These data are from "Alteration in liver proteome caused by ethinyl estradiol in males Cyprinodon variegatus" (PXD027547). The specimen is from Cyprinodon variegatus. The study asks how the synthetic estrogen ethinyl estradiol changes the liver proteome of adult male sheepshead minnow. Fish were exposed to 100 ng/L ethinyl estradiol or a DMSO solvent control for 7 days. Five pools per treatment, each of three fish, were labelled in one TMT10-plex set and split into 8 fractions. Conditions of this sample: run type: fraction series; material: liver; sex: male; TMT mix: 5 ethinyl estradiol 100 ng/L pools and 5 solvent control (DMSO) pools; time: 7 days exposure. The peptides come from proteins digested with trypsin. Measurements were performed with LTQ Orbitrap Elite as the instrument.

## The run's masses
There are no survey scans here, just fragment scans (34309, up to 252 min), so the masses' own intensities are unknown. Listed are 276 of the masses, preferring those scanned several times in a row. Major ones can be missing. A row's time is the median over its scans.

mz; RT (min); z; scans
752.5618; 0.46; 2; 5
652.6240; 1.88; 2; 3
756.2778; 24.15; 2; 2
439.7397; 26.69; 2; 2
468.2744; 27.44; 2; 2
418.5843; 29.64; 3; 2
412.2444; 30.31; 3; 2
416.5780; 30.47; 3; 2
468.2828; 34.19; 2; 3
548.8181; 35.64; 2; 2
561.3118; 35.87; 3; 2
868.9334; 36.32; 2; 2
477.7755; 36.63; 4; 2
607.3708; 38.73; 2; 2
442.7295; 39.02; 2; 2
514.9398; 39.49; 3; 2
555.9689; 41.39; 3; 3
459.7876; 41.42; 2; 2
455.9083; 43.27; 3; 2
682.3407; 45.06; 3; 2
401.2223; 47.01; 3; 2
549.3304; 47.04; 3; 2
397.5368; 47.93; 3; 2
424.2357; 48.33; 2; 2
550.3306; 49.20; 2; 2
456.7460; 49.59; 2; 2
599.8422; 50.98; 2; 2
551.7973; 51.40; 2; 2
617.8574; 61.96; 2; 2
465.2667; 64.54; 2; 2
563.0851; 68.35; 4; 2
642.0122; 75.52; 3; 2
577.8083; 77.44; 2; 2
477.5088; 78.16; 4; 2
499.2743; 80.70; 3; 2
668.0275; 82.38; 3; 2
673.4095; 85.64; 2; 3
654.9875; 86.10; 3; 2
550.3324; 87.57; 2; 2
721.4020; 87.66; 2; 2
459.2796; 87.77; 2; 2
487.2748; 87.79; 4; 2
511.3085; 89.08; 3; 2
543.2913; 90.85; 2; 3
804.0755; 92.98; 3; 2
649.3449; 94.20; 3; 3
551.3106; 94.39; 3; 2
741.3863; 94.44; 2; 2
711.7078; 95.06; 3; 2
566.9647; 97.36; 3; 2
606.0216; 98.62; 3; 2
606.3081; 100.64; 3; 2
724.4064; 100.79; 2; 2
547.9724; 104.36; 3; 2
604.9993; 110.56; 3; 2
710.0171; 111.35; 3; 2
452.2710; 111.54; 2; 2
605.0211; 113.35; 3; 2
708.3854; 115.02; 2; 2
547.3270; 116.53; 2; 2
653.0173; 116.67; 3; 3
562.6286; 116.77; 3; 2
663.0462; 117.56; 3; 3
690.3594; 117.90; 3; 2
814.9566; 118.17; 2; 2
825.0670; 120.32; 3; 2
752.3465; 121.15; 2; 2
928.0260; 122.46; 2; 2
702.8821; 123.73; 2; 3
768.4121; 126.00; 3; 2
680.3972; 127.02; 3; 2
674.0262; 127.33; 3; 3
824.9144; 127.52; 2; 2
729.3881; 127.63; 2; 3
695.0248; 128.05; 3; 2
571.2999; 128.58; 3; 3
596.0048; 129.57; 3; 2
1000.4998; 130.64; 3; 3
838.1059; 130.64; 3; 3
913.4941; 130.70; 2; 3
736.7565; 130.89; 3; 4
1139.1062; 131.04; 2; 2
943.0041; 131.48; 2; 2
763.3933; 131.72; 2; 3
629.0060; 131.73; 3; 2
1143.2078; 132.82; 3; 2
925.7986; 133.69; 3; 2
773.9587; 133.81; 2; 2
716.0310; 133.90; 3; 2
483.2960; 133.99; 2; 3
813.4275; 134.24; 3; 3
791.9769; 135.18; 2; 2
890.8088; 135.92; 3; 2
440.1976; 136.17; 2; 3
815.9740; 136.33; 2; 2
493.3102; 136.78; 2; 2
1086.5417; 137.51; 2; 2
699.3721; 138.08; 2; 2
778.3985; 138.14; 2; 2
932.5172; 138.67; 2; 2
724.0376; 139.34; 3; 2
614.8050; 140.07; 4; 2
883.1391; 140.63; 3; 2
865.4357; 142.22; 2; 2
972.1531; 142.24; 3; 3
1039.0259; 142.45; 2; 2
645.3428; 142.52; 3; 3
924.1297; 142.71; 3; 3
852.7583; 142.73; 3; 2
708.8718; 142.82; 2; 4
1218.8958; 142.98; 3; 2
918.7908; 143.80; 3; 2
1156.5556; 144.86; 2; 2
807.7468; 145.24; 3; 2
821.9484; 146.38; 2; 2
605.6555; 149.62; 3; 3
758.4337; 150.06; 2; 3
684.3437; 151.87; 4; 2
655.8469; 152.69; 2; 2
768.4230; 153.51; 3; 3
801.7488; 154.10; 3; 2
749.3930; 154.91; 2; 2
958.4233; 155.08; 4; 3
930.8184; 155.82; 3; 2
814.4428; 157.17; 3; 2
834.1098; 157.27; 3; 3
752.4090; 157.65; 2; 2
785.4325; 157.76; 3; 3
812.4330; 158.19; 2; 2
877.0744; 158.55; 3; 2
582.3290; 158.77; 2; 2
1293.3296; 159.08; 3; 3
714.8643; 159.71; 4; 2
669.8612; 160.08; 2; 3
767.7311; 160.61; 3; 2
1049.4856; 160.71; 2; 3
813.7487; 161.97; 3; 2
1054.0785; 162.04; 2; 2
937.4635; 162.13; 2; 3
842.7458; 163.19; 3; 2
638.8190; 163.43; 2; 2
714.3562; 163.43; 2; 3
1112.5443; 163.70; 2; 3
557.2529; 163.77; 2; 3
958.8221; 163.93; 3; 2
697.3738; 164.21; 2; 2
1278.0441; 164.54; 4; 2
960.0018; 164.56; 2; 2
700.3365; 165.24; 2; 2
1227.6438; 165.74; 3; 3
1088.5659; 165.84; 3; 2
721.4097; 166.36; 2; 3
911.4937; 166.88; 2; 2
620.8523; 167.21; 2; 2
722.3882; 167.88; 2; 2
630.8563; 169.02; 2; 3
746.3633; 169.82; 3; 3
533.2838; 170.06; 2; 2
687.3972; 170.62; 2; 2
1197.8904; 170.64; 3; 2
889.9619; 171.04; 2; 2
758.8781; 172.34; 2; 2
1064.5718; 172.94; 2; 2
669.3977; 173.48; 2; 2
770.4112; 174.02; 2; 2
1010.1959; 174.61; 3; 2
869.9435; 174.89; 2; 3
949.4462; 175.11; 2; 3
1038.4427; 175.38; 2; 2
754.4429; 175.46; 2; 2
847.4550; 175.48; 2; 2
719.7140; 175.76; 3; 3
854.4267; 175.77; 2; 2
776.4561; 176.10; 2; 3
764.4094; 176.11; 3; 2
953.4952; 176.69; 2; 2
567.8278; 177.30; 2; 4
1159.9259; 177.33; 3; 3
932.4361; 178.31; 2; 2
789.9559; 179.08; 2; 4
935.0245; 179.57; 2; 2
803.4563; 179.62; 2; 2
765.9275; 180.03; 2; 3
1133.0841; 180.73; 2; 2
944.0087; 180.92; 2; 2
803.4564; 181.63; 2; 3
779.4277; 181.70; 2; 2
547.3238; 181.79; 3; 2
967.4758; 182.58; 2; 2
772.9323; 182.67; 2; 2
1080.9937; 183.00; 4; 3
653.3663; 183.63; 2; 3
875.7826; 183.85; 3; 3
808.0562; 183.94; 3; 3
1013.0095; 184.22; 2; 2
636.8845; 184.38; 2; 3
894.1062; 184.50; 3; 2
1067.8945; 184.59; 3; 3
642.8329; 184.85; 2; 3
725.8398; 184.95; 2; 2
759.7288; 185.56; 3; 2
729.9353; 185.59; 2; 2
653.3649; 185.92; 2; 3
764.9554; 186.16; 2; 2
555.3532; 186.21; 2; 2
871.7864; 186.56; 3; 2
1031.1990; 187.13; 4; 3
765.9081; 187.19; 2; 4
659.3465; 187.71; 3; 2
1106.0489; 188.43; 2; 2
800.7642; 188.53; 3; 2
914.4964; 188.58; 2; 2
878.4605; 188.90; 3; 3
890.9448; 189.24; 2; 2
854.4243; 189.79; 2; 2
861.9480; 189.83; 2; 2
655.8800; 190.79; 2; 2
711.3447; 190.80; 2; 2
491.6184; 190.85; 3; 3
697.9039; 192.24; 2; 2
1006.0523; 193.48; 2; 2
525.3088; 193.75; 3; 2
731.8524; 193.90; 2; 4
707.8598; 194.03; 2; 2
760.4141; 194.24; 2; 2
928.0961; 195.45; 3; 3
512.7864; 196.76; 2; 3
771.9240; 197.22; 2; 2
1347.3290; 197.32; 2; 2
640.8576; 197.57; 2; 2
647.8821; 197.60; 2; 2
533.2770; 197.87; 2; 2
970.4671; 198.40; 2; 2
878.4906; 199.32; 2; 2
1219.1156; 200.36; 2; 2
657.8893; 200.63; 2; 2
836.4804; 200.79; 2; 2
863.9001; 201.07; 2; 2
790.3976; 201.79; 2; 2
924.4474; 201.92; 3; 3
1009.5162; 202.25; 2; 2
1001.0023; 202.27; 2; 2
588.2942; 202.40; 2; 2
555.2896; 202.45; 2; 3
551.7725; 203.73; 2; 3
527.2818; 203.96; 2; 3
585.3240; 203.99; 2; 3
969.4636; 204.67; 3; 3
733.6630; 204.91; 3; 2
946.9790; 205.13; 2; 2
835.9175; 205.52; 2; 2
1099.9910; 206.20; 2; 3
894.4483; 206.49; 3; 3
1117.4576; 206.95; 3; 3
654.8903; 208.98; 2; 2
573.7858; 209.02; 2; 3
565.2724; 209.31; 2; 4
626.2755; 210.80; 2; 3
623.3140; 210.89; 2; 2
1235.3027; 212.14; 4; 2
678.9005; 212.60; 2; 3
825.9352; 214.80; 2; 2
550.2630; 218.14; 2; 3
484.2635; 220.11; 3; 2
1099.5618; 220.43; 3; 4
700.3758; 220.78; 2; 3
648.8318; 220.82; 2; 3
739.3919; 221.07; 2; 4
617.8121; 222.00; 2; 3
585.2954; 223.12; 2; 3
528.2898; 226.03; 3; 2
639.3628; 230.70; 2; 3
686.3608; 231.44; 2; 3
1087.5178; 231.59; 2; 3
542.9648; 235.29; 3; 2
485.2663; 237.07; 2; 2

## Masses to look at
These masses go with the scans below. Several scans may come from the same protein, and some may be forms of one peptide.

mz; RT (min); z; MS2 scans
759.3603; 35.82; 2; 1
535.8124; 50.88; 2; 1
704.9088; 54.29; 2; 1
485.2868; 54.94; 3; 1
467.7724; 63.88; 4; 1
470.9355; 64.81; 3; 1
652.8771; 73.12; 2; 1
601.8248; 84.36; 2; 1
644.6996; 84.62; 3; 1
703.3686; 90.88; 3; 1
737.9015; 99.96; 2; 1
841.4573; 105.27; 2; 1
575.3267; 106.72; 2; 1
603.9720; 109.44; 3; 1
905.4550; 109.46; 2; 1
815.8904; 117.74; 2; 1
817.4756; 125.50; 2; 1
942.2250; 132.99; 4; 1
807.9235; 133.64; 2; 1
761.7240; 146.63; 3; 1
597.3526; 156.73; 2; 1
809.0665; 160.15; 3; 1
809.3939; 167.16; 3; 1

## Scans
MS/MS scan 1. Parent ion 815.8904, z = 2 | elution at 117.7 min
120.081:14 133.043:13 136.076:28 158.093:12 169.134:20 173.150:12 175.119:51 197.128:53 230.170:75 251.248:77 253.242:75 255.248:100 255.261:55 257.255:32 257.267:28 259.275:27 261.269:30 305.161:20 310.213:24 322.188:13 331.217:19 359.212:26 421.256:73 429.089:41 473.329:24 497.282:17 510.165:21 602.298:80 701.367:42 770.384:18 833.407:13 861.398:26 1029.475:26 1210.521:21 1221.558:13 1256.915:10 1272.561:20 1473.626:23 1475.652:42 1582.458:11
Best hit: (+229.16)-EAGDVC(+57.02)YADVFR
Confidence in the match: 99%
Alternative assignments: nothing close
From: Splicing factor, arginine/serine-rich 1 (SRSF1, A0A3Q2FIT6)
Fragment annotation: b4+ (602.298); tag ion (230.170); y3+ (421.256); y1+ (175.119); b5+ (701.367); immonium Y (136.076); b1+ (359.212); b6+ (861.398); y8+ (1029.475); b9+ (1210.521); internal C(+57.02)YAD (510.165); y2-NH3+ (305.161); y11+ (1272.561); a1+ (331.217); y6+ (770.384); immonium F (120.081); y2+ (322.188); a6+ (833.407); immonium C(cam) (133.043); y1-NH3+ (158.093)

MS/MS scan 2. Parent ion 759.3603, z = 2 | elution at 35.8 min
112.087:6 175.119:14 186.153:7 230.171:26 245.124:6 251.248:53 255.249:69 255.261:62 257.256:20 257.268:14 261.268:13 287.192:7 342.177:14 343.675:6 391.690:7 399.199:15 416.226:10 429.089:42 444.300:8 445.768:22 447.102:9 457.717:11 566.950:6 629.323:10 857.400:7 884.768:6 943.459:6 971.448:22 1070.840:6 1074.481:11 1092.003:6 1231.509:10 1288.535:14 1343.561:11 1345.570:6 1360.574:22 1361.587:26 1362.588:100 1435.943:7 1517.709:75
Best hit: (+229.16)-GGGGGGGGGGGGGMGPSR
Confidence in the match: 90%
Alternative assignments: nothing close
From: Splicing factor, arginine/serine-rich 1 (SRSF1, A0A3Q2FIT6)
Fragment annotation: prec+ (1517.709); tag ion (230.171); b13+ (971.448); y4-NH3+ (399.199); y1+ (175.119); y3-NH3+ (342.177); y17+ (1231.509); b7+ (629.323); y4+ (416.226); b1+ (287.192); b11+ (857.400); a13+ (943.459); y2-NH3+ (245.124); immonium R-NH3 (112.087)

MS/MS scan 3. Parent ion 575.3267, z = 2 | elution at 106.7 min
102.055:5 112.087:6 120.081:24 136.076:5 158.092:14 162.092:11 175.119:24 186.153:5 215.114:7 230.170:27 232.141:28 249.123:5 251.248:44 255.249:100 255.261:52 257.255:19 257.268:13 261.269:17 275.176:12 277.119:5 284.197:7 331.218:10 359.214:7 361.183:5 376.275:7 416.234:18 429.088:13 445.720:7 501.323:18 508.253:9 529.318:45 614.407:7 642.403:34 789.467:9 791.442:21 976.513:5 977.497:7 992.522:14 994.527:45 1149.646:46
Best hit: (+229.16)-EGLLFEGR
Confidence in the match: 99%
Alternative assignments: nothing close
From: hexokinase (A0A3Q2CRP7)
Fragment annotation: prec+ (1149.646); b3+ (529.318); b4+ (642.403); y2+ (232.141); tag ion (230.170); immonium F (120.081); y1+ (175.119); y7+ (791.442); b2+ (416.234); a3+ (501.323); y1-NH3+ (158.092); a1+ (331.218); b5+ (789.467); y4+ (508.253); b1+ (359.214); internal GLL (284.197); a4+ (614.407); y2-NH3+ (215.114); immonium R-NH3 (112.087); immonium E (102.055); y3+ (361.183)

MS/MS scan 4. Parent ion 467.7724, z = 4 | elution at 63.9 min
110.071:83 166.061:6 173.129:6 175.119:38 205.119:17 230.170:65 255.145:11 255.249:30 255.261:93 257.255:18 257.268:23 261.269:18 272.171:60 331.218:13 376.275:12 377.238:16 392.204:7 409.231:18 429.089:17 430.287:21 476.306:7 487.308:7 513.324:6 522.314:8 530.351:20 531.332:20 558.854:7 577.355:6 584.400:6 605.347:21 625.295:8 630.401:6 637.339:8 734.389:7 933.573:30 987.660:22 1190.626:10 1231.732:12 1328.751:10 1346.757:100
Best hit: (+229.16)-TVTVK(+229.16)EDDIHPR
Confidence in the match: 99%
Alternative assignments: nothing close
From: a variant or close relative of Myosin heavy chain, fast skeletal muscle-like (A0A3Q2CWJ4)
Fragment annotation: b8+ (1346.757); immonium H (110.071); tag ion (230.170); y2+ (272.171); y1+ (175.119); b5+ (987.660); b2+ (430.287); b3+ (531.332); y3+ (409.231); y3++ (205.119); b1+ (331.218); b7+ (1231.732); y2-NH3+ (255.145); b8-H2O+ (1328.751); y4+ (522.314); y5+ (637.339); b6++ (558.854); y3-NH3+ (392.204); internal K(+229.16)E (487.308); b3-H2O+ (513.324); b4+ (630.401)

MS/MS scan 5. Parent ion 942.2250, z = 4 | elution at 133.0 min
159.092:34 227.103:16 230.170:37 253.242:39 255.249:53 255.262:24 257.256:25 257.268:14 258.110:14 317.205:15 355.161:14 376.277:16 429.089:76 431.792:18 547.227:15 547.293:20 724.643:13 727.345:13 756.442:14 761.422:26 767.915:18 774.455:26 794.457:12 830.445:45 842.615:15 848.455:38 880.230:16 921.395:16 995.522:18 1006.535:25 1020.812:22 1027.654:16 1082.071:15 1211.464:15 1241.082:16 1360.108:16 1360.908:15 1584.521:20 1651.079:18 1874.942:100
Best hit: (+229.16)-STELTSWPEQENFLPDENQNAEDK(+229.16)EK(+229.16)
Confidence in the match: 90%
Alternative assignments: nothing close
From: Solute carrier organic anion transporter family member (A0A3Q2DN83)
Fragment annotation: y12+ (1874.942); b6-H2O+ (830.445); b6+ (848.455); tag ion (230.170); immonium W (159.092); b5+ (761.422); b3+ (547.293); y3++ (431.792); y1+ (376.277); b1+ (317.205); internal PEQ (355.161)

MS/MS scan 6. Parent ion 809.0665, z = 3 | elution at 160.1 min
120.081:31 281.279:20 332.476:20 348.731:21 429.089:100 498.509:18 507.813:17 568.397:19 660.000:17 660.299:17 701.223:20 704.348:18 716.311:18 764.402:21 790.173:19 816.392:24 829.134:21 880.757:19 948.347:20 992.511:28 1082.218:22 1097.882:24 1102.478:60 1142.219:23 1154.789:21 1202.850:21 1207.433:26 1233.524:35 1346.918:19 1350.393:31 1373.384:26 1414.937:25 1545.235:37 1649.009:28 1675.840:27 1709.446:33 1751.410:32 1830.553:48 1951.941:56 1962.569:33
Best hit: (+229.16)-TPDGSENGDFLALDLGGTNFR
Confidence in the match: 60%
Alternative assignments: none of these, 40%
From: hexokinase (A0A3Q2CRP7), if the peptide is right
Fragment annotation: b9+ (1102.478); immonium F (120.081); y9+ (992.511); b6+ (816.392); y7+ (764.402)

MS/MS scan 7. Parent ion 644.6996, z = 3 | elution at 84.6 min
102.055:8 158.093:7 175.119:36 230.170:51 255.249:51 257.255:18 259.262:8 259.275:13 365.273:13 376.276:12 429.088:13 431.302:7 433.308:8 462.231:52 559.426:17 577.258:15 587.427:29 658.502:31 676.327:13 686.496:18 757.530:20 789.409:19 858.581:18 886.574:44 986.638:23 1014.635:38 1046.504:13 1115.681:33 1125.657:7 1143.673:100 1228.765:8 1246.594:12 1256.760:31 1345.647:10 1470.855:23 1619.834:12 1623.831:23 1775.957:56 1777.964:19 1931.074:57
Best hit: (+229.16)-K(+229.16)VAEQELVDASER
Confidence in the match: 99%
Alternative assignments: nothing close
From: Myosin heavy chain, fast skeletal muscle-like (A0A3Q2CWJ4)
Fragment annotation: b6+ (1143.673); y4+ (462.231); tag ion (230.170); b4+ (886.574); b5+ (1014.635); y1+ (175.119); a6+ (1115.681); b7+ (1256.760); a2+ (658.502); b1+ (587.427); a5+ (986.638); b9+ (1470.855); b3+ (757.530); y7+ (789.409); b2+ (686.496); a4+ (858.581); a1+ (559.426); y5+ (577.258); y9+ (1046.504); y6+ (676.327); y11+ (1246.594); y12+ (1345.647); a7+ (1228.765); immonium E (102.055); b6-H2O+ (1125.657); y1-NH3+ (158.093)

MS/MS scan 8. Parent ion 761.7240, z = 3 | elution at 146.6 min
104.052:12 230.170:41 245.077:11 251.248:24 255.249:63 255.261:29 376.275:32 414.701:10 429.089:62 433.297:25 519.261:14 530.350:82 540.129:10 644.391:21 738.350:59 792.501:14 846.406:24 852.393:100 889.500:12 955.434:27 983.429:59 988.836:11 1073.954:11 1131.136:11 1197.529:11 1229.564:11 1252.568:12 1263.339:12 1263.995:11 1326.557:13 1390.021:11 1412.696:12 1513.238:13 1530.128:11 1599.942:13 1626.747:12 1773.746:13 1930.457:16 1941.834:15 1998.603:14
Best hit: (+229.16)-TEYDNMVDELSLNPGK(+229.16)
Confidence in the match: 99%
Alternative assignments: nothing close
From: hexokinase (A0A3Q2CRP7)
Fragment annotation: b5+ (852.393); y3+ (530.350); b4+ (738.350); b6+ (983.429); tag ion (230.170); y1+ (376.275); a6+ (955.434); y2+ (433.297); y4+ (644.391); immonium M (104.052); b8+ (1197.529); internal DE (245.077)

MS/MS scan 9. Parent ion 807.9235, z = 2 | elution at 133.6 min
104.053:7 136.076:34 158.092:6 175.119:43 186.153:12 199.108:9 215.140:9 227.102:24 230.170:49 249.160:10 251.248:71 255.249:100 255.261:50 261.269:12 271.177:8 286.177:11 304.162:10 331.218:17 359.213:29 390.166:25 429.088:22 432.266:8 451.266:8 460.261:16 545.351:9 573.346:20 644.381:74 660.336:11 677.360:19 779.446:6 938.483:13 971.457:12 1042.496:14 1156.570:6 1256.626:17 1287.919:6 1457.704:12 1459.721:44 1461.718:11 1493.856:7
Best hit: (+229.16)-ETLAYMPEYLR
Confidence in the match: 99%
Alternative assignments: nothing close
From: Glucuronokinase with putative uridyl pyrophosphorylase (A0A3Q2CA97)
Fragment annotation: b4+ (644.381); tag ion (230.170); y1+ (175.119); immonium Y (136.076); b1+ (359.213); internal PEY (390.166); internal PE (227.102); b3+ (573.346); y5+ (677.360); a1+ (331.218); y10+ (1256.626); b2+ (460.261); y8+ (1042.496); b6+ (938.483); y7+ (971.457); y5-NH3+ (660.336); internal TLA (286.177); internal TL (215.140); internal PE-CO (199.108); a3+ (545.351); y3+ (451.266); a2+ (432.266); y2-NH3+ (271.177); immonium M (104.053); y1-NH3+ (158.092)

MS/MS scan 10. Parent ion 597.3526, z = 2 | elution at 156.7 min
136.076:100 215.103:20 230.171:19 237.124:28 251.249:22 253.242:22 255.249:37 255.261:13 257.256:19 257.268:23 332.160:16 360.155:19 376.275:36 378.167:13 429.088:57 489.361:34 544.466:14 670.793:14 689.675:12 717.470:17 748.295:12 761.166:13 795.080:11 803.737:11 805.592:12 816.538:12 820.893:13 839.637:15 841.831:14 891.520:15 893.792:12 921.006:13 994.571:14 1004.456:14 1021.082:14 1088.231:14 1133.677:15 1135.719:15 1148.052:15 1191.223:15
Best hit: (+42.01)-ATYVDILK(+229.16)
Confidence in the match: 80%
Alternative assignments: none of these, 20%
From: ATP-binding cassette sub-family F member 3 (A0A3Q2DZD0), if the peptide is right
Fragment annotation: immonium Y (136.076); y1+ (376.275); y2+ (489.361); b2+ (215.103); tag ion (230.171); b3-H2O+ (360.155); y4+ (717.470); b3+ (378.167); y5+ (816.538)

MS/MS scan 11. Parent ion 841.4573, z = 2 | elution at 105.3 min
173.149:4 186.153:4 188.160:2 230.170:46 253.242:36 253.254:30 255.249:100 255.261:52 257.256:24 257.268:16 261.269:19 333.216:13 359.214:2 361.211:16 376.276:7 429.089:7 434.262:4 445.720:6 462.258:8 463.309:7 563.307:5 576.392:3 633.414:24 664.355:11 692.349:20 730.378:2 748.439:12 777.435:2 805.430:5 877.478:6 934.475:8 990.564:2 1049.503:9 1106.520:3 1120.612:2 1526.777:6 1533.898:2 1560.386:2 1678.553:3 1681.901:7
Best hit: (+229.16)-MTTEIEN(+0.98)GLSK(+229.16)
Confidence in the match: 99%
Alternative assignments: nothing close
From: hexokinase (A0A3Q2CRP7)
Fragment annotation: tag ion (230.170); y4+ (633.414); b4+ (692.349); b1+ (361.211); a1+ (333.216); y5+ (748.439); a4+ (664.355); b7+ (1049.503); b6+ (934.475); b2+ (462.258); prec+ (1681.901); y1+ (376.276); y2+ (463.309); y6+ (877.478); b3+ (563.307); b5+ (805.430); a2+ (434.262); b8+ (1106.520); y3+ (576.392); y7+ (990.564); a5+ (777.435)

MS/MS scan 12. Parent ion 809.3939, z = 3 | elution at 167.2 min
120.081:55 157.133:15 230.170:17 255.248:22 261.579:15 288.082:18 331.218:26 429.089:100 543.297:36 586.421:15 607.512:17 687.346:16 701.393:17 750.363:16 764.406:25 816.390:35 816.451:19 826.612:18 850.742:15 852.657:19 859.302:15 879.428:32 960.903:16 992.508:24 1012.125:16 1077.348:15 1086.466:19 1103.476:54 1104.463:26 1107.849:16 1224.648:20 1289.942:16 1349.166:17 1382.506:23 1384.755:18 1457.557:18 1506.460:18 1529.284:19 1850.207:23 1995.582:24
Best hit: (+229.16)-TPDGSEN(+0.98)GDFLALDLGGTNFR
Confidence in the match: 85%
Alternative assignments: none of these, 15%
From: hexokinase (A0A3Q2CRP7)
Fragment annotation: immonium F (120.081); b9+ (1103.476); b3+ (543.297); b6+ (816.390); y8+ (879.428); b1+ (331.218); y7+ (764.406); y9+ (992.508); internal N(+0.98)GD (288.082); tag ion (230.170); b5+ (687.346)

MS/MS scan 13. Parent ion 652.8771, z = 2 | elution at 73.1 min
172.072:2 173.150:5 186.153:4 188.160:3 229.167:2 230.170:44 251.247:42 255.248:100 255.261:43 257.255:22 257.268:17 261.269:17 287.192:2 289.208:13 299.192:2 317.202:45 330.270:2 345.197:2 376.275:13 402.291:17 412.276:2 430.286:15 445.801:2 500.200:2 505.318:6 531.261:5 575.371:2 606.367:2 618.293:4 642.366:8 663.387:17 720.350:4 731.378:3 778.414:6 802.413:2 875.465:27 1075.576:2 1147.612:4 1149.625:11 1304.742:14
Best hit: (+229.16)-SIPDGTEK(+229.16)
Confidence in the match: 99%
Alternative assignments: nothing close
From: hexokinase (A0A3Q2CRP7)
Fragment annotation: b1+ (317.202); tag ion (230.170); y6+ (875.465); a2+ (402.291); y4+ (663.387); b2+ (430.286); prec+ (1304.742); a1+ (289.208); y1+ (376.275); b4+ (642.366); y5+ (778.414); y2+ (505.318); b2-H2O+ (412.276); y3+ (606.367); internal PDGTE (500.200)

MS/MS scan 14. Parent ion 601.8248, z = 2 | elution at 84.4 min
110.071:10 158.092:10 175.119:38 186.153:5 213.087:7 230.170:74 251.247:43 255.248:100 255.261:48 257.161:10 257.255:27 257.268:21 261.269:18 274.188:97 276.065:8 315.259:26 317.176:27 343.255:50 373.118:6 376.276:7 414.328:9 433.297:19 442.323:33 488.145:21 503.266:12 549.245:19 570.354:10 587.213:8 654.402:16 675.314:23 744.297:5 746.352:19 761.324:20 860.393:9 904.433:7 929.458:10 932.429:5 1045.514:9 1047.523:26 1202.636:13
Best hit: (+229.16)-LVPDC(+57.02)DVR
Confidence in the match: 99%
Alternative assignments: nothing close
From: hexokinase (A0A3Q2CRP7)
Fragment annotation: y2+ (274.188); tag ion (230.170); b1+ (343.255); y1+ (175.119); b2+ (442.323); a1+ (315.259); internal PDC(+57.02)D (488.145); y6+ (761.324); y4+ (549.245); b4+ (654.402); prec+ (1202.636); y2-NH3+ (257.161); b6+ (929.458); y1-NH3+ (158.092); a2+ (414.328); y7+ (860.393); internal PDC(+57.02)DV (587.213); internal PDC(+57.02) (373.118); y6-NH3+ (744.297)

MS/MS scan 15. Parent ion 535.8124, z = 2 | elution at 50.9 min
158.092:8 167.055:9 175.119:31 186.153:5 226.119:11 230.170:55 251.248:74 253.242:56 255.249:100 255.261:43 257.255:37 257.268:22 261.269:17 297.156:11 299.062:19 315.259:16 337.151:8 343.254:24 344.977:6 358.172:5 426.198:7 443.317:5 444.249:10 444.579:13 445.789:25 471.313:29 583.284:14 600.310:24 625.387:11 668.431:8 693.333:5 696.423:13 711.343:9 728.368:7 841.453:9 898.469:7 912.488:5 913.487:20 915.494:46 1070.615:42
Best hit: (+229.16)-LQPGAAER
Confidence in the match: 99%
Alternative assignments: nothing close
From: Glucuronokinase with putative uridyl pyrophosphorylase (A0A3Q2CA97)
Fragment annotation: tag ion (230.170); prec+ (1070.615); y1+ (175.119); b2+ (471.313); y6+ (600.310); b1+ (343.254); a1+ (315.259); y6-NH3+ (583.284); b5+ (696.423); internal PGA (226.119); internal PGAA (297.156); b4+ (625.387); y7-NH3+ (711.343); a5+ (668.431); y1-NH3+ (158.092); internal PGAAE (426.198); y7+ (728.368); a2+ (443.317); y3-NH3+ (358.172)

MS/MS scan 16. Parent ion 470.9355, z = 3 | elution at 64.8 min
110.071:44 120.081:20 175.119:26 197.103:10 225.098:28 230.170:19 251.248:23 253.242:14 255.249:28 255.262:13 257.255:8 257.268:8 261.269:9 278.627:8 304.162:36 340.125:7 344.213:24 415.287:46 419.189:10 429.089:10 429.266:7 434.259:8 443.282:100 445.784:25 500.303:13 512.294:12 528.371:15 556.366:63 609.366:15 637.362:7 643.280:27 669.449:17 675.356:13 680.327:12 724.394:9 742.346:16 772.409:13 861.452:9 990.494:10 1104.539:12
Best hit: (+229.16)-GGVILVSHDER
Confidence in the match: 99%
Alternative assignments: nothing close
From: ATP-binding cassette sub-family F member 3 (A0A3Q2DZD0)
Fragment annotation: b3+ (443.282); b4+ (556.366); a3+ (415.287); immonium H (110.071); y2+ (304.162); internal SH (225.098); y5+ (643.280); y1+ (175.119); b2+ (344.213); tag ion (230.170); b5+ (669.449); y6+ (742.346); a4+ (528.371); internal SH-CO (197.103); y3+ (419.189); y4++ (278.627); internal SHD (340.125)
Apparently also in the isolation window: (+229.16)-AQAHSHENPEFVPYSHLR [z=5] - b2+ (429.266); b3+ (500.303); y4+ (512.294); b4+ (637.362); y5+ (675.356); b5+ (724.394); y6+ (772.409); b6+ (861.452); b7+ (990.494); b8+ (1104.539)

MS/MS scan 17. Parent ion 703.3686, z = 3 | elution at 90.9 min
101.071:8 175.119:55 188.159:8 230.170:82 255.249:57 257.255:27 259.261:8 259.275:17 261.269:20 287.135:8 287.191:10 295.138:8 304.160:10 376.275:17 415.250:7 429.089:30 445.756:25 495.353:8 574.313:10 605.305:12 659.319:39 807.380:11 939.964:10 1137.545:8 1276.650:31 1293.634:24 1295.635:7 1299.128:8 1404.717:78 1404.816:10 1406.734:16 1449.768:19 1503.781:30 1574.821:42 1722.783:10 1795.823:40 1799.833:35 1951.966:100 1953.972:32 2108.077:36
Best hit: (+229.16)-GQEDMK(+229.16)EQVAMVER
Confidence in the match: 99%
Alternative assignments: nothing close
From: Myosin heavy chain, fast skeletal muscle-like (A0A3Q2CWJ4)
Fragment annotation: tag ion (230.170); b8+ (1404.717); y1+ (175.119); b10+ (1574.821); b4+ (659.319); prec+ (2108.077); b7+ (1276.650); b9+ (1503.781); y10+ (1449.768); y5+ (605.305); y2+ (304.160); b1+ (287.191); b6++ (574.313); y2-NH3+ (287.135); immonium Q (101.071); b2+ (415.250)

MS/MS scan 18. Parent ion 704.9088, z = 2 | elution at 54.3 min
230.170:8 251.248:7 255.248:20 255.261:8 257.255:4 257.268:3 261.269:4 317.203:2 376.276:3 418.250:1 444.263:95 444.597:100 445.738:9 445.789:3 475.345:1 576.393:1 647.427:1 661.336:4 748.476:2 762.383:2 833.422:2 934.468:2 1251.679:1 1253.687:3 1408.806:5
Best hit: (+229.16)-STQDTATVK(+229.16)
Confidence in the match: 90%
Alternative assignments: nothing close
From: hexokinase (A0A3Q2CRP7)
Fragment annotation: tag ion (230.170); prec+ (1408.806); b4+ (661.336); y1+ (376.276); b7+ (934.468); b6+ (833.422); b5+ (762.383); b1+ (317.203); y5+ (748.476); y3+ (576.393); y2+ (475.345); y4+ (647.427); b2+ (418.250)

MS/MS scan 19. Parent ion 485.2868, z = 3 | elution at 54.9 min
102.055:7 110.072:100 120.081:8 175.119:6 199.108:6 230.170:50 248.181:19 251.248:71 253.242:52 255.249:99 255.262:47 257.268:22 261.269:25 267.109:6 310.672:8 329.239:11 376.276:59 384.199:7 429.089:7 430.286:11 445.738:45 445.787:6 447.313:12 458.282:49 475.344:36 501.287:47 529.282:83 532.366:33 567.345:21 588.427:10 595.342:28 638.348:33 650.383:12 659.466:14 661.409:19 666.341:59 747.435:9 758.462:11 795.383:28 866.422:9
Best hit: (+229.16)-VEHTPEGVK(+229.16)
Confidence in the match: 99%
Alternative assignments: nothing close
From: Alpha-1,4 glucan phosphorylase (A0A3Q2DNK6)
Fragment annotation: immonium H (110.072); y1+ (376.276); tag ion (230.170); b2+ (458.282); y2+ (475.344); y3+ (532.366); b3+ (595.342); a3+ (567.345); y4+ (661.409); b1+ (329.239); y5+ (758.462); a2+ (430.286); immonium E (102.055)

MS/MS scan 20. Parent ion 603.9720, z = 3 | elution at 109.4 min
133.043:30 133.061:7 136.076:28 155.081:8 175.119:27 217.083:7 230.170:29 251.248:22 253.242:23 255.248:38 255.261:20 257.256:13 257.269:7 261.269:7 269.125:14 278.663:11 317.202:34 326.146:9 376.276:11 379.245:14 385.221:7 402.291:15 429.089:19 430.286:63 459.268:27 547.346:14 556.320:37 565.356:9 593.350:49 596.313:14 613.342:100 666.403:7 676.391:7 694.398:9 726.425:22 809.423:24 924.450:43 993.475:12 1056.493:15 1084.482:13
Best hit: (+229.16)-SIYTDDC(+57.02)LGPGNLR
Confidence in the match: 99%
Alternative assignments: nothing close
From: Glucuronokinase with putative uridyl pyrophosphorylase (A0A3Q2CA97)
Fragment annotation: y6+ (613.342); b2+ (430.286); b3+ (593.350); b6+ (924.450); y5+ (556.320); b1+ (317.202); immonium C(cam) (133.043); tag ion (230.170); immonium Y (136.076); y4+ (459.268); y1+ (175.119); b5+ (809.423); y7+ (726.425); a7+ (1056.493); a2+ (402.291); y6-NH3+ (596.313); internal PGN (269.125); b7+ (1084.482); y5++ (278.663); internal GPGN (326.146); b4+ (694.398); a3+ (565.356); internal GP (155.081); b4-H2O+ (676.391); y3-NH3+ (385.221); internal TD (217.083); a4+ (666.403)

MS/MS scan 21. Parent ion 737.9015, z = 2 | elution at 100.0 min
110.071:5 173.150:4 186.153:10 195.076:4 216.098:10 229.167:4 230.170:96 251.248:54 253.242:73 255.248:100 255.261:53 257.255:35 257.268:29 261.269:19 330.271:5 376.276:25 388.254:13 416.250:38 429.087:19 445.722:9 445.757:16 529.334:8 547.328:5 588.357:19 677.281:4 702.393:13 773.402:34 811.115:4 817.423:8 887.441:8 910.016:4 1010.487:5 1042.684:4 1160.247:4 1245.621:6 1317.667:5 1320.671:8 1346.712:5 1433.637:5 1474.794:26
Best hit: (+229.16)-WIEDNPDK(+229.16)
Confidence in the match: 99%
Alternative assignments: nothing close
From: O-acetyl-ADP-ribose deacetylase MACROD1-like (A0A3Q2DDT0)
Fragment annotation: tag ion (230.170); b1+ (416.250); b4+ (773.402); prec+ (1474.794); y1+ (376.276); y3+ (588.357); y4+ (702.393); a1+ (388.254); b5+ (887.441); b2+ (529.334); y5+ (817.423)

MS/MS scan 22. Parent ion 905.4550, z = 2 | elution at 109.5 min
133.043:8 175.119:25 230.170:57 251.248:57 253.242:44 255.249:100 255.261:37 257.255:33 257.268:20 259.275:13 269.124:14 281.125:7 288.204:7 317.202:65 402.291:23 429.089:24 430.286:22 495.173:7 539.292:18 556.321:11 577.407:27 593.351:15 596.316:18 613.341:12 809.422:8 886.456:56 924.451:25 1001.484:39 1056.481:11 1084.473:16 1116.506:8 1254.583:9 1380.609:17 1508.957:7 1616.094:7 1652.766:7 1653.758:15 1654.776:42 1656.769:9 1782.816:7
The same neutral mass as scan 20, in a different charge state and at about the same time. Recurring here: that scan's b2+, b3+, b5+, b6+, b7+, y1+, y5+ and y6+.
Best hit: (+229.16)-SIYTDDC(+57.02)LGPGNLR
Confidence in the match: 99%
Alternative assignments: nothing close
From: Glucuronokinase with putative uridyl pyrophosphorylase (A0A3Q2CA97)
Fragment annotation: b1+ (317.202); tag ion (230.170); y8+ (886.456); y9+ (1001.484); y1+ (175.119); b6+ (924.451); a2+ (402.291); b2+ (430.286); y6-NH3+ (596.316); y5-NH3+ (539.292); y12+ (1380.609); b7+ (1084.473); b3+ (593.351); internal PGN (269.124); y6+ (613.341); y5+ (556.321); a7+ (1056.481); b9+ (1254.583); y10+ (1116.506); b5+ (809.422); immonium C(cam) (133.043); y2+ (288.204); internal YTDD (495.173)

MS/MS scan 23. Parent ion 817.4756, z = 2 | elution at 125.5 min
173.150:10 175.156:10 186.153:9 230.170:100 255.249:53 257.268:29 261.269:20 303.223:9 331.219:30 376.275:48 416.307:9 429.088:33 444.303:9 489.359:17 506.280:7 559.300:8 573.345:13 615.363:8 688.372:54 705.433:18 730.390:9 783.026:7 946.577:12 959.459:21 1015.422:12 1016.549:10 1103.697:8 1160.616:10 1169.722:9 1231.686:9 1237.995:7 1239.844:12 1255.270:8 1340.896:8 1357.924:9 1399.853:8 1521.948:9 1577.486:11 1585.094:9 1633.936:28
Best hit: (+229.16)-TLEDQLSEIK(+229.16)
Confidence in the match: 99%
Alternative assignments: nothing close
From: Myosin heavy chain, fast skeletal muscle-like (A0A3Q2CWJ4)
Fragment annotation: tag ion (230.170); b4+ (688.372); y1+ (376.275); b1+ (331.219); prec+ (1633.936); y4+ (705.433); y2+ (489.359); b3+ (573.345); y6+ (946.577); b7+ (1016.549); b2+ (444.303); a2+ (416.307); a1+ (303.223)

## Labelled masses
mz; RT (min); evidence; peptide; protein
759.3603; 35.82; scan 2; (+229.16)-GGGGGGGGGGGGGMGPSR; SRSF1
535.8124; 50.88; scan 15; (+229.16)-LQPGAAER; Glucuronokinase with putative uridyl pyrophosphorylase (A0A3Q2CA97)
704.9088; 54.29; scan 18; (+229.16)-STQDTATVK(+229.16); hexokinase (A0A3Q2CRP7)
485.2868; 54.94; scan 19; (+229.16)-VEHTPEGVK(+229.16); Alpha-1,4 glucan phosphorylase (A0A3Q2DNK6)
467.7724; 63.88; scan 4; (+229.16)-TVTVK(+229.16)EDDIHPR; a variant or close relative of Myosin heavy chain, fast skeletal muscle-like (A0A3Q2CWJ4)
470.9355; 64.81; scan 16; (+229.16)-GGVILVSHDER; ATP-binding cassette sub-family F member 3 (A0A3Q2DZD0)
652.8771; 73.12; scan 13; (+229.16)-SIPDGTEK(+229.16); hexokinase (A0A3Q2CRP7)
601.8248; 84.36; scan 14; (+229.16)-LVPDC(+57.02)DVR; hexokinase (A0A3Q2CRP7)
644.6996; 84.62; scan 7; (+229.16)-K(+229.16)VAEQELVDASER; Myosin heavy chain, fast skeletal muscle-like (A0A3Q2CWJ4)
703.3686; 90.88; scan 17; (+229.16)-GQEDMK(+229.16)EQVAMVER; Myosin heavy chain, fast skeletal muscle-like (A0A3Q2CWJ4)
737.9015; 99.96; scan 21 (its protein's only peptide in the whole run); (+229.16)-WIEDNPDK(+229.16); O-acetyl-ADP-ribose deacetylase MACROD1-like (A0A3Q2DDT0) (rests on one peptide)
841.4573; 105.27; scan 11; (+229.16)-MTTEIEN(+0.98)GLSK(+229.16); hexokinase (A0A3Q2CRP7)
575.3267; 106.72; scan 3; (+229.16)-EGLLFEGR; hexokinase (A0A3Q2CRP7)
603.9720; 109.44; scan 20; (+229.16)-SIYTDDC(+57.02)LGPGNLR; Glucuronokinase with putative uridyl pyrophosphorylase (A0A3Q2CA97)
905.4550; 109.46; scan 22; (+229.16)-SIYTDDC(+57.02)LGPGNLR; Glucuronokinase with putative uridyl pyrophosphorylase (A0A3Q2CA97)
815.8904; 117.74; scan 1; (+229.16)-EAGDVC(+57.02)YADVFR; SRSF1
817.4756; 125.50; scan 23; (+229.16)-TLEDQLSEIK(+229.16); Myosin heavy chain, fast skeletal muscle-like (A0A3Q2CWJ4)
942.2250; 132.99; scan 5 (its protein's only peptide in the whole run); (+229.16)-STELTSWPEQENFLPDENQNAEDK(+229.16)EK(+229.16); Solute carrier organic anion transporter family member (A0A3Q2DN83) (rests on one peptide)
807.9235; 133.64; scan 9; (+229.16)-ETLAYMPEYLR; Glucuronokinase with putative uridyl pyrophosphorylase (A0A3Q2CA97)
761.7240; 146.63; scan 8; (+229.16)-TEYDNMVDELSLNPGK(+229.16); hexokinase (A0A3Q2CRP7)
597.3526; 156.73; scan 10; (+42.01)-ATYVDILK(+229.16) (uncertain); ATP-binding cassette sub-family F member 3 (A0A3Q2DZD0), if the peptide is right
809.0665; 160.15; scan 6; (+229.16)-TPDGSENGDFLALDLGGTNFR (uncertain); hexokinase (A0A3Q2CRP7), if the peptide is right
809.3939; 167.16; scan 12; (+229.16)-TPDGSEN(+0.98)GDFLALDLGGTNFR; hexokinase (A0A3Q2CRP7)

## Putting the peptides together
- Scans 1 and 2: 2 peptides of Splicing factor, arginine/serine-rich 1 (SRSF1, A0A3Q2FIT6). These scans cover residues 93-110 and 144-155 of its 247 residues.
- Scans 3, 8, 11, 12, 13, 14 and 18: 7 peptides of hexokinase (A0A3Q2CRP7). These scans cover residues 70-77, 316-323, 434-441, 491-510, 519-539 and 723-738 of its 918 residues. Scan 6 may belong here too.
- Scans 4, 7, 17 and 23: 4 peptides of Myosin heavy chain, fast skeletal muscle-like (A0A3Q2CWJ4) or of its close relatives.
- Scans 9, 15, 20 and 22: 3 peptides of Glucuronokinase with putative uridyl pyrophosphorylase (A0A3Q2CA97). These scans cover residues 180-198 and 474-487 of its 536 residues.